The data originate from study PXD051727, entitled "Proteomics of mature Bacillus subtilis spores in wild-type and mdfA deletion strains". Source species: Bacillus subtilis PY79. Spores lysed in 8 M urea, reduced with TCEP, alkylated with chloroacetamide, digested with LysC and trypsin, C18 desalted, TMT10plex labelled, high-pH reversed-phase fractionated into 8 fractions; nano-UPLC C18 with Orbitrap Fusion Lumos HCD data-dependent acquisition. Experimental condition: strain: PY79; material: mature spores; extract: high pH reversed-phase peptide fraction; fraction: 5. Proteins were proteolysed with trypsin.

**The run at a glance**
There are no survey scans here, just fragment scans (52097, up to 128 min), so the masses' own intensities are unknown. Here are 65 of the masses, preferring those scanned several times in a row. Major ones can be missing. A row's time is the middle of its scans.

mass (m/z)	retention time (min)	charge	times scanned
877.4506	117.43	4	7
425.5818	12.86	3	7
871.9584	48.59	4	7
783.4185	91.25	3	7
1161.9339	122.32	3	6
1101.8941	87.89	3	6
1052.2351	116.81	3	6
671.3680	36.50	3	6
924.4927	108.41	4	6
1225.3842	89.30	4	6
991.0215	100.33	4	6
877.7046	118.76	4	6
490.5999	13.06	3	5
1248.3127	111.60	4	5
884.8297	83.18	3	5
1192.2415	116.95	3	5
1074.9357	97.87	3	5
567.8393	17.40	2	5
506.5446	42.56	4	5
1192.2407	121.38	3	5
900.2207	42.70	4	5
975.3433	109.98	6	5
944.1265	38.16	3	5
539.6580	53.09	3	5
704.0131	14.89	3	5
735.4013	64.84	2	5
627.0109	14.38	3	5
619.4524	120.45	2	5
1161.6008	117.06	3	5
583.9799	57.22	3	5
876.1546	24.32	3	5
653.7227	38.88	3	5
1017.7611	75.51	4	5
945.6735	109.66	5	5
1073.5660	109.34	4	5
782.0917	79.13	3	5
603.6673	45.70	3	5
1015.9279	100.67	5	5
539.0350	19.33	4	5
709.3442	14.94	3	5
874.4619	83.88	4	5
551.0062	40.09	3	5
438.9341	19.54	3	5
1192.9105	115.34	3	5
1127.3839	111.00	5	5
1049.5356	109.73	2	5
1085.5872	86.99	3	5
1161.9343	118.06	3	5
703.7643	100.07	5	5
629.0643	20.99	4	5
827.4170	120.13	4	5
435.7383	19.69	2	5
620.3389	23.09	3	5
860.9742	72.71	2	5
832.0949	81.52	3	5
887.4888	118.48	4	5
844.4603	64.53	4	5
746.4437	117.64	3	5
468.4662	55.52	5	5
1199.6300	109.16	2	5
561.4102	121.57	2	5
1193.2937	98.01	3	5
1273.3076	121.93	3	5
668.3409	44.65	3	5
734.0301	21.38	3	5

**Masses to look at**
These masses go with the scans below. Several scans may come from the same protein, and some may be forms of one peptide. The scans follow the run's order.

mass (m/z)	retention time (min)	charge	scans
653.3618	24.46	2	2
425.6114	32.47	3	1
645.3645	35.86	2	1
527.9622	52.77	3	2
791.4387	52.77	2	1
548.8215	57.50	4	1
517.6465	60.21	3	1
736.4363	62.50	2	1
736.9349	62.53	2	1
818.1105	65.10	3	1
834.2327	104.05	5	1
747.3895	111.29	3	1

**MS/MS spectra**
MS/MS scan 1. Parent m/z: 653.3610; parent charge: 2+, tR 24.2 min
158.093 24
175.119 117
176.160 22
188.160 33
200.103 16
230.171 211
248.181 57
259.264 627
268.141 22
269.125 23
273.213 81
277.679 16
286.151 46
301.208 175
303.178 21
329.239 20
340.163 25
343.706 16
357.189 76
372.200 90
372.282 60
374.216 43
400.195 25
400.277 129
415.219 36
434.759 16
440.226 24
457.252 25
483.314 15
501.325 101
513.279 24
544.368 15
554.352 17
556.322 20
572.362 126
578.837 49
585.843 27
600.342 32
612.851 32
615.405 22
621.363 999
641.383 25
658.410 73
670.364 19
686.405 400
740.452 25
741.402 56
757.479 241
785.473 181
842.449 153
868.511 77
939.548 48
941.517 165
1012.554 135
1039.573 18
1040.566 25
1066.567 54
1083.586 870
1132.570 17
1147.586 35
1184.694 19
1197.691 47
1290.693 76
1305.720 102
Fragment assignments: 175.12 is y1 | 303.18 is y2 | 374.22 is y3 | 301.21 is b1 | 400.28 is b2 | 501.33 is b3 | 572.36 is b4 | 686.41 is b5 | 785.47 is b6 | 158.09 is y1-NH3 | 286.15 is y2-NH3 | 357.19 is y3-NH3 | 457.25 is y4-CH4SO | 556.32 is y5-CH4SO | 670.36 is y6-CH4SO | 741.40 is y7-CH4SO | 842.45 is y8-CH4SO | 941.52 is y9-CH4SO | 483.31 is b3-H2O | 554.35 is b4-H2O | 868.51 is b7-CH4SO | 939.55 is b8-CH4SO | 273.21 is a1 | 372.28 is a2 | 544.37 is a4 | 658.41 is a5 | 757.48 is a6 | 621.36 is p-CH4SO^2 | 1305.72 is p | 230.17 is intact tag
First choice: [+229.1629]-AVTANVM[+15.9949]AQR (99%)

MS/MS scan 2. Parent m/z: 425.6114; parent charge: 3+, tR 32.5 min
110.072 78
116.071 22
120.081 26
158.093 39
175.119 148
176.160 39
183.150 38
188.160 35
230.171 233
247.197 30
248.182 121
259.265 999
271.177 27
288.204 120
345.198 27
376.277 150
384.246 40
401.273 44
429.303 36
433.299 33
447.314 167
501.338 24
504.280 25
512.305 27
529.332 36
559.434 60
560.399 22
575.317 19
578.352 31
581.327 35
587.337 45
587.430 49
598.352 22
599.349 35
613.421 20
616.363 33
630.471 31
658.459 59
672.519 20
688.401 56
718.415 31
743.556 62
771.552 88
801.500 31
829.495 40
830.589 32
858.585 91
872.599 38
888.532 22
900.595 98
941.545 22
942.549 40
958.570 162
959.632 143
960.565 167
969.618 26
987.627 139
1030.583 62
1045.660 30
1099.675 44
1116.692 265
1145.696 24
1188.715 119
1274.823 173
Fragment assignments: 175.12 is y1 | 288.20 is y2 | 504.28 is y4 | 575.32 is y5 | 688.40 is y6 | 587.43 is b1 | 771.55 is b3 | 900.60 is b4 | 987.63 is b5 | 158.09 is y1-NH3 | 271.18 is y2-NH3 | 969.62 is b5-H2O | 559.43 is a1 | 672.52 is a2 | 743.56 is a3 | 872.60 is a4 | 959.63 is a5 | 1274.82 is p | 230.17 is intact tag
First choice: [+229.1629]-K[+229.1629]IAESIR (55%); [+229.1629]-K[+229.1629]AISEIR (45%)
Different peptides fit this precursor.

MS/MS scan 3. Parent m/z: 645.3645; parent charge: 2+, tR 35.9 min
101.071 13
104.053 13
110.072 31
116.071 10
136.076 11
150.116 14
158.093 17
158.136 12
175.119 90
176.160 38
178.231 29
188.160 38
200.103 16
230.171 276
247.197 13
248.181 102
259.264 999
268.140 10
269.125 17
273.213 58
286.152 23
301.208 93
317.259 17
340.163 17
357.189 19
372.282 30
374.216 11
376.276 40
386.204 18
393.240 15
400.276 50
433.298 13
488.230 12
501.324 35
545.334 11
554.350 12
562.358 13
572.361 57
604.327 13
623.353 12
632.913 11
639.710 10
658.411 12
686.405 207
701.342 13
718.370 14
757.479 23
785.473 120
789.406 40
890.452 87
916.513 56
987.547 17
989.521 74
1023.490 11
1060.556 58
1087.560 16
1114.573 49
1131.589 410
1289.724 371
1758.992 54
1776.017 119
Against scan 1, the neutral mass is about 15.99 Da lighter. Shared peaks include that scan's b1, b2, b3, b4, b5, b6, y1 and y3.
Fragment assignments: 175.12 is y1 | 374.22 is y3 | 604.33 is y5 | 718.37 is y6 | 789.41 is y7 | 890.45 is y8 | 989.52 is y9 | 301.21 is b1 | 400.28 is b2 | 501.32 is b3 | 572.36 is b4 | 686.41 is b5 | 785.47 is b6 | 916.51 is b7 | 987.55 is b8 | 158.09 is y1-NH3 | 286.15 is y2-NH3 | 357.19 is y3-NH3 | 488.23 is y4-NH3 | 701.34 is y6-NH3 | 554.35 is b4-H2O | 273.21 is a1 | 372.28 is a2 | 658.41 is a5 | 757.48 is a6 | 1289.72 is p | 386.20 is VTAN internal | 101.07 is Q immonium | 104.05 is M immonium | 230.17 is intact tag
First choice: [+229.1629]-AVTANVMAQR (99%)

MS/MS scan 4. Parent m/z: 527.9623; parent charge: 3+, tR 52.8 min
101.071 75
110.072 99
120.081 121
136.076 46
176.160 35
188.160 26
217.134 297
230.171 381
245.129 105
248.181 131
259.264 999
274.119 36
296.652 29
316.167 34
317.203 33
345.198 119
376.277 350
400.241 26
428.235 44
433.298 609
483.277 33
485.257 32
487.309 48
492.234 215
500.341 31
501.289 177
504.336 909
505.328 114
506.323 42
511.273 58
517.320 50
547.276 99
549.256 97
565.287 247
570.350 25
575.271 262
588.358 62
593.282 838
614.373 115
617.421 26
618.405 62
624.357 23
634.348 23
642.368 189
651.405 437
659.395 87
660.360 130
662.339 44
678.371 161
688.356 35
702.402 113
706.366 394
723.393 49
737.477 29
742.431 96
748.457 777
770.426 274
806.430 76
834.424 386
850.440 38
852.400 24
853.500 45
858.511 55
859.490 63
Fragment assignments: 376.28 is y1 | 433.30 is y2 | 504.34 is y3 | 651.41 is y4 | 748.46 is y5 | 345.20 is b1 | 492.23 is b2 | 593.28 is b3 | 706.37 is b4 | 834.42 is b5 | 487.31 is y3-NH3 | 859.49 is y6-NH3 | 428.24 is b2-CH4SO | 575.27 is b3-H2O | 642.37 is b4-CH4SO | 688.36 is b4-H2O | 770.43 is b5-CH4SO | 317.20 is a1 | 565.29 is a3 | 678.37 is a4 | 806.43 is a5 | 217.13 is PF-CO internal | 245.13 is PF internal | 316.17 is PFA internal | 101.07 is Q immonium | 120.08 is F immonium | 230.17 is intact tag
First choice: [+229.1629]-DM[+15.9949]TLQPFAGK[+229.1629] (99%)

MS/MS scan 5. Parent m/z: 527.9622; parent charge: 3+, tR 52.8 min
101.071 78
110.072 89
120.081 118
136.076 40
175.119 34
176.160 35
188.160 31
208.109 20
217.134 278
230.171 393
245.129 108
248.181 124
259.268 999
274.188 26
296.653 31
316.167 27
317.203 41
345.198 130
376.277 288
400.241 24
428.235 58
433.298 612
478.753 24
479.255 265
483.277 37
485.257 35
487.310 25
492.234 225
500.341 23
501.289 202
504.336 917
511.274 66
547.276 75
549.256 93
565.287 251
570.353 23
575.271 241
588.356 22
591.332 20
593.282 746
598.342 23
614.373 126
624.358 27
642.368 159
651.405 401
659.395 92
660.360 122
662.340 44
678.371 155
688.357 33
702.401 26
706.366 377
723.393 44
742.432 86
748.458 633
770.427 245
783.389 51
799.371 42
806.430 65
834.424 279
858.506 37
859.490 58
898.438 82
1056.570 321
Same precursor as scan 4 and at about the same time. Shared peaks include scan 4's b3, b4, b5, y1, y2, y3, y4 and y5.
Fragment assignments: 376.28 is y1 | 433.30 is y2 | 504.34 is y3 | 651.41 is y4 | 748.46 is y5 | 345.20 is b1 | 492.23 is b2 | 593.28 is b3 | 706.37 is b4 | 834.42 is b5 | 487.31 is y3-NH3 | 859.49 is y6-NH3 | 428.24 is b2-CH4SO | 575.27 is b3-H2O | 642.37 is b4-CH4SO | 688.36 is b4-H2O | 770.43 is b5-CH4SO | 317.20 is a1 | 565.29 is a3 | 678.37 is a4 | 806.43 is a5 | 217.13 is PF-CO internal | 245.13 is PF internal | 316.17 is PFA internal | 101.07 is Q immonium | 120.08 is F immonium | 230.17 is intact tag
First choice: [+229.1629]-DM[+15.9949]TLQPFAGK[+229.1629] (99%)

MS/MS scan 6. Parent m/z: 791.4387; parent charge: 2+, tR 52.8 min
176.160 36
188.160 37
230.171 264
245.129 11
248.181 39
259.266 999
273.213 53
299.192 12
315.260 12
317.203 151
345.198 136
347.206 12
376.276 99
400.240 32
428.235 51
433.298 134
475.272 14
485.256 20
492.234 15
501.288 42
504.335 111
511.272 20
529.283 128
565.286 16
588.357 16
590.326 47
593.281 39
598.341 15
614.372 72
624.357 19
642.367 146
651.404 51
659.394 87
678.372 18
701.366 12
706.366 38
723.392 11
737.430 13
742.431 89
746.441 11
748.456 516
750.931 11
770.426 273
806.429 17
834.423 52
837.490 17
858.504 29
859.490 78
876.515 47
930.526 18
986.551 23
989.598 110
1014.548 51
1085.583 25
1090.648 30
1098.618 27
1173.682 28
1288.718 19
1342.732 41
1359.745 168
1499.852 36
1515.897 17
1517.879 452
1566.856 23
The same neutral mass as scan 5, at another charge and at about the same time. Recurring here: that scan's b3, b4, b5, y1, y2, y3, y4 and y5.
Fragment assignments: 376.28 is y1 | 433.30 is y2 | 504.34 is y3 | 651.40 is y4 | 748.46 is y5 | 876.52 is y6 | 989.60 is y7 | 1090.65 is y8 | 345.20 is b1 | 492.23 is b2 | 593.28 is b3 | 706.37 is b4 | 834.42 is b5 | 859.49 is y6-NH3 | 1173.68 is y9-CH4SO | 428.24 is b2-CH4SO | 529.28 is b3-CH4SO | 642.37 is b4-CH4SO | 770.43 is b5-CH4SO | 1014.55 is b7-CH4SO | 1085.58 is b8-CH4SO | 317.20 is a1 | 565.29 is a3 | 678.37 is a4 | 806.43 is a5 | 230.17 is intact tag
First choice: [+229.1629]-DM[+15.9949]TLQPFAGK[+229.1629] (99%)

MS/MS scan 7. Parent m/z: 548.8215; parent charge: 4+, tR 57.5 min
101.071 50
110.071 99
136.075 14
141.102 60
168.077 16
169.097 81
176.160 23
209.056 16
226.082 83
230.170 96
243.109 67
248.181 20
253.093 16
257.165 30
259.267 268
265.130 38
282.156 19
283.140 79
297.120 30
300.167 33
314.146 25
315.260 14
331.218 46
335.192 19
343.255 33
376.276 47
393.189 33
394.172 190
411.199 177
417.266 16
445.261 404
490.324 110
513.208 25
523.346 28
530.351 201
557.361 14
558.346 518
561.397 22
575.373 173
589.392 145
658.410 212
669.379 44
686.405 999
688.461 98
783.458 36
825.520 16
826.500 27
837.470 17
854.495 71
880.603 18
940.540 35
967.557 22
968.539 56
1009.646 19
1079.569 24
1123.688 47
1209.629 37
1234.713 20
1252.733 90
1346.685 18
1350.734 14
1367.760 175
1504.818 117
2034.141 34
Fragment assignments: 376.28 is y1 | 523.35 is y2 | 880.60 is y3 | 1009.65 is y4 | 1123.69 is y5 | 1252.73 is y6 | 1367.76 is y7 | 1504.82 is y8 | 343.26 is b1 | 490.32 is b2 | 589.39 is b3 | 688.46 is b4 | 825.52 is b5 | 940.54 is b6 | 1234.71 is y6-H2O | 1350.73 is y7-NH3 | 315.26 is a1 | 561.40 is a3 | 110.07 is H immonium | 230.17 is intact tag
First choice: [+229.1629]-IFVVHDENEK[+229.1629]FK[+229.1629] (99%)

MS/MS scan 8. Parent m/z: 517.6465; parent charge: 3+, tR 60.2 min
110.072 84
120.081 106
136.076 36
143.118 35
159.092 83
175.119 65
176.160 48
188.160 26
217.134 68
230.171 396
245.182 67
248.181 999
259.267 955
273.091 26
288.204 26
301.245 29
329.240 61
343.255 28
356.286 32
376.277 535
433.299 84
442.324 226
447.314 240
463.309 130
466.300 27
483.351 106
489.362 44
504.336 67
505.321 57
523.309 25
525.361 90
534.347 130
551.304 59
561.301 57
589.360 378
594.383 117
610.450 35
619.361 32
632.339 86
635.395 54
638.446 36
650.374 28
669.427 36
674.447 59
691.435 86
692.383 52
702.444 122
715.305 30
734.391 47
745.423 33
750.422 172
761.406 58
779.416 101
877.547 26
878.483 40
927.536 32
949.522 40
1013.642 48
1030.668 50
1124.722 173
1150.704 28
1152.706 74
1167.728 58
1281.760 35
Fragment assignments: 376.28 is y1 | 463.31 is y2 | 534.35 is y3 | 635.40 is y4 | 750.42 is y5 | 329.24 is b1 | 442.32 is b2 | 589.36 is b3 | 702.44 is b4 | 525.36 is b3-CH4SO | 638.45 is b4-CH4SO | 301.25 is a1 | 674.45 is a4 | 230.17 is intact tag
First choice: [+229.1629]-VLM[+15.9949]IVN[+0.9840]TASK[+229.1629] (90%)

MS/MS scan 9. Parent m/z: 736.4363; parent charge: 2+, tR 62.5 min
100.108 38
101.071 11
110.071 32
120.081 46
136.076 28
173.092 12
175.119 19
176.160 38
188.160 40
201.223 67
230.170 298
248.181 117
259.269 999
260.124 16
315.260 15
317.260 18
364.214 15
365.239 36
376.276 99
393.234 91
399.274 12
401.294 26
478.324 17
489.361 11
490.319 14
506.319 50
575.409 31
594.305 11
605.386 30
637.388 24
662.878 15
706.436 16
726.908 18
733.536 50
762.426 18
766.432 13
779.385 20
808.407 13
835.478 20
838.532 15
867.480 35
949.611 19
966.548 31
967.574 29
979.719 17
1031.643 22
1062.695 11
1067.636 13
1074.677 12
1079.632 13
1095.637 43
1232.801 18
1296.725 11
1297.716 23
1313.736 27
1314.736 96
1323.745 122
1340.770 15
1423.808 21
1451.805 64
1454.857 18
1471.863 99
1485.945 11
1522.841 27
Fragment assignments: 376.28 is y1 | 490.32 is y2 | 637.39 is y3 | 766.43 is y4 | 867.48 is y5 | 966.55 is y6 | 1079.63 is y7 | 393.23 is b1 | 506.32 is b2 | 605.39 is b3 | 706.44 is b4 | 835.48 is b5 | 365.24 is a1 | 478.32 is a2 | 1471.86 is p | 120.08 is F immonium | 136.08 is Y immonium | 230.17 is intact tag
First choice: [+229.1629]-YIVTEFNK[+229.1629] (90%)

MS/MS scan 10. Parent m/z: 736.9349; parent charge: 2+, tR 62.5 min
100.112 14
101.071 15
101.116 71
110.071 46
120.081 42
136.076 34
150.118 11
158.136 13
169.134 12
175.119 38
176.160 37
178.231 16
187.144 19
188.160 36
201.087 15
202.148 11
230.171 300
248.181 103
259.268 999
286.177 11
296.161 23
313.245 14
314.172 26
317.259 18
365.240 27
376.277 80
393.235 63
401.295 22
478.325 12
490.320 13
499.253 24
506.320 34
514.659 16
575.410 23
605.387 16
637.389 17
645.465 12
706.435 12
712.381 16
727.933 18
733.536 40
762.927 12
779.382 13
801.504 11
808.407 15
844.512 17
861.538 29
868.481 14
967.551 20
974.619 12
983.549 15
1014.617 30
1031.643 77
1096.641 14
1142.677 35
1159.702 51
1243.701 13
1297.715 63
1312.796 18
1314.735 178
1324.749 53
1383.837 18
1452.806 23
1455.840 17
Fragment assignments: 376.28 is y1 | 490.32 is y2 | 637.39 is y3 | 393.24 is b1 | 506.32 is b2 | 605.39 is b3 | 706.44 is b4 | 365.24 is a1 | 478.33 is a2 | 120.08 is F immonium | 136.08 is Y immonium | 230.17 is intact tag
First choice: [+229.1629]-YIVTEFNK[+229.1629] selected as M+1 (90%)

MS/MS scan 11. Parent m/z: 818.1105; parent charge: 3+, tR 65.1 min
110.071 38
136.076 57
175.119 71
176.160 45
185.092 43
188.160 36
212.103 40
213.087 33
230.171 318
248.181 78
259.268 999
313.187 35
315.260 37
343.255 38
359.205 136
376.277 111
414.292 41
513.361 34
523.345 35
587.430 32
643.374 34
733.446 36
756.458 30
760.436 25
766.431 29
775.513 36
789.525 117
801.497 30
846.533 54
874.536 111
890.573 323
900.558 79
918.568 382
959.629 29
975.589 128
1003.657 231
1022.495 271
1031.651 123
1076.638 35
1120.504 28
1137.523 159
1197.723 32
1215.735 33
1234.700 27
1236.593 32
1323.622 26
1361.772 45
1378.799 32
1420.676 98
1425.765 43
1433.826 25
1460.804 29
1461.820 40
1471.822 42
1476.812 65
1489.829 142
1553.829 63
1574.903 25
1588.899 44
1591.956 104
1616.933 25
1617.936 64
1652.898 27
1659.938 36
Fragment assignments: 175.12 is y1 | 1022.50 is y8 | 1137.52 is y9 | 1236.59 is y10 | 1323.62 is y11 | 1420.68 is y12 | 587.43 is b1 | 918.57 is b4 | 1031.65 is b5 | 1215.74 is b7 | 1120.50 is y9-NH3 | 900.56 is b4-H2O | 1197.72 is b7-H2O | 789.53 is a3 | 890.57 is a4 | 1003.66 is a5 | 136.08 is Y immonium | 230.17 is intact tag
First choice: [+229.1629]-K[+229.1629]TETIPSVN[+0.9840]GSYLTYYR selected as M+1 (60%)

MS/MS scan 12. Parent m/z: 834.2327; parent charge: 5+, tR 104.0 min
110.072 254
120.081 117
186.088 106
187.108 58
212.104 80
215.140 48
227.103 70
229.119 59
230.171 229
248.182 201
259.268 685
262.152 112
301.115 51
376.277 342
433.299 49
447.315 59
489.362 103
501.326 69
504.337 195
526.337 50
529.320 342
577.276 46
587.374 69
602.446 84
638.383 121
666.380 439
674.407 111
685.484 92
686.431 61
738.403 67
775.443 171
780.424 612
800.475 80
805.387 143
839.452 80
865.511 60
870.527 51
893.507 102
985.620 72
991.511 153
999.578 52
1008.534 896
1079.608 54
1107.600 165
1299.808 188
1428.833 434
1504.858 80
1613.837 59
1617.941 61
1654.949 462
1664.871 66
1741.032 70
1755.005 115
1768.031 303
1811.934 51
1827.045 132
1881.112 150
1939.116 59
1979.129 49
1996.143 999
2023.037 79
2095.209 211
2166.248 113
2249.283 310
Fragment assignments: no ion series assigned
First choice: none found
Seems to contain ions of: [+229.1629]-TIIENAAK[+229.1629]EPEIIDVATLLTSM[+15.9949]GAK[+229.1629]/4 at m/z 833.73, with 376.28 is y1 | 447.32 is y2 | 504.34 is y3 | 686.43 is b4 | 738.40 is y5 | 800.48 is b5 | 839.45 is y6 | 1299.81 is b8 | 1654.95 is b11 | 1768.03 is b12 | 1881.11 is b13 | 1996.14 is b14 | 2095.21 is b15 | 2166.25 is b16

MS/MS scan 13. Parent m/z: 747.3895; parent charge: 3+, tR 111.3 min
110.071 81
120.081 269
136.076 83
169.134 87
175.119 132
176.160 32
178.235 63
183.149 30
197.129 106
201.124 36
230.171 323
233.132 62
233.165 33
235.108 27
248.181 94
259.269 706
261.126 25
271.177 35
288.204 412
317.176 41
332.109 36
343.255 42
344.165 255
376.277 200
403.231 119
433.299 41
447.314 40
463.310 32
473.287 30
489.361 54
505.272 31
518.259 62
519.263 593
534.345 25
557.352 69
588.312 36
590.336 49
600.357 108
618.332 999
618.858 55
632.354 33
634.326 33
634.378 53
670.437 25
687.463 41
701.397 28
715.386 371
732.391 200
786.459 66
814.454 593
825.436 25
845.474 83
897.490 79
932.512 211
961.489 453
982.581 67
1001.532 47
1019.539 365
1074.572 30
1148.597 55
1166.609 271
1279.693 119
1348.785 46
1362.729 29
Fragment assignments: 175.12 is y1 | 288.20 is y2 | 403.23 is y3 | 518.26 is y4 | 732.39 is y6 | 845.47 is y7 | 932.51 is y8 | 1019.54 is y9 | 1166.61 is y10 | 1279.69 is y11 | 519.26 is b3 | 618.33 is b4 | 715.39 is b5 | 814.45 is b6 | 961.49 is b7 | 1074.57 is b8 | 271.18 is y2-NH3 | 1001.53 is y9-H2O | 1148.60 is y10-H2O | 1362.73 is y12-CH4SO | 897.49 is b7-CH4SO | 590.34 is a4 | 786.46 is a6 | 169.13 is VP-CO internal | 197.13 is VP internal | 201.12 is SL internal | 233.13 is M[+15.9949]I-CO internal | 235.11 is FS internal | 261.13 is M[+15.9949]I internal | 332.11 is TDD internal | 344.17 is PVM[+15.9949] internal | 120.08 is F immonium | 230.17 is intact tag
First choice: [+229.1629]-SSDVPVM[+15.9949]IFSSLITDDLR (90%)

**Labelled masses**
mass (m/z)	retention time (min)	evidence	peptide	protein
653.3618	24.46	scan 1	[+229.1629]-AVTANVM[+15.9949]AQR	iolW
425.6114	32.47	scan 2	[+229.1629]-K[+229.1629]IAESIR (uncertain)	iolW, if the peptide is right
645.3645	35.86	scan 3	[+229.1629]-AVTANVMAQR	iolW
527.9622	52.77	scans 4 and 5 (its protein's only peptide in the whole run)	[+229.1629]-DM[+15.9949]TLQPFAGK[+229.1629]	bsaA (rests on one peptide)
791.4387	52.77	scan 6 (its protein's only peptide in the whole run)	[+229.1629]-DM[+15.9949]TLQPFAGK[+229.1629]	bsaA (rests on one peptide)
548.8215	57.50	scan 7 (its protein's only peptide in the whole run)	[+229.1629]-IFVVHDENEK[+229.1629]FK[+229.1629]	sacT (rests on one peptide)
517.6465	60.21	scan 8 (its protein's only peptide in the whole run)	[+229.1629]-VLM[+15.9949]IVN[+0.9840]TASK[+229.1629]	bsaA (rests on one peptide)
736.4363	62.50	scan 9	[+229.1629]-YIVTEFNK[+229.1629]	cheV
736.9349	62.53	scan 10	[+229.1629]-YIVTEFNK[+229.1629] selected as M+1	cheV
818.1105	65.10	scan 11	[+229.1629]-K[+229.1629]TETIPSVN[+0.9840]GSYLTYYR selected as M+1 (uncertain)	iolW, if the peptide is right
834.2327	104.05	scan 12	unassigned	-
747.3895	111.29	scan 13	[+229.1629]-SSDVPVM[+15.9949]IFSSLITDDLR	cheV

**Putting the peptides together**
- Scans 4, 5, 6 and 8: 2 peptides of Glutathione peroxidase homolog BsaA (bsaA, P52035). These scans cover residues 15-34 of its 160 residues.
- Scans 9, 10 and 13: 2 peptides of Chemotaxis protein CheV (cheV, P37599). These scans cover residues 87-94 and 256-273 of its 303 residues.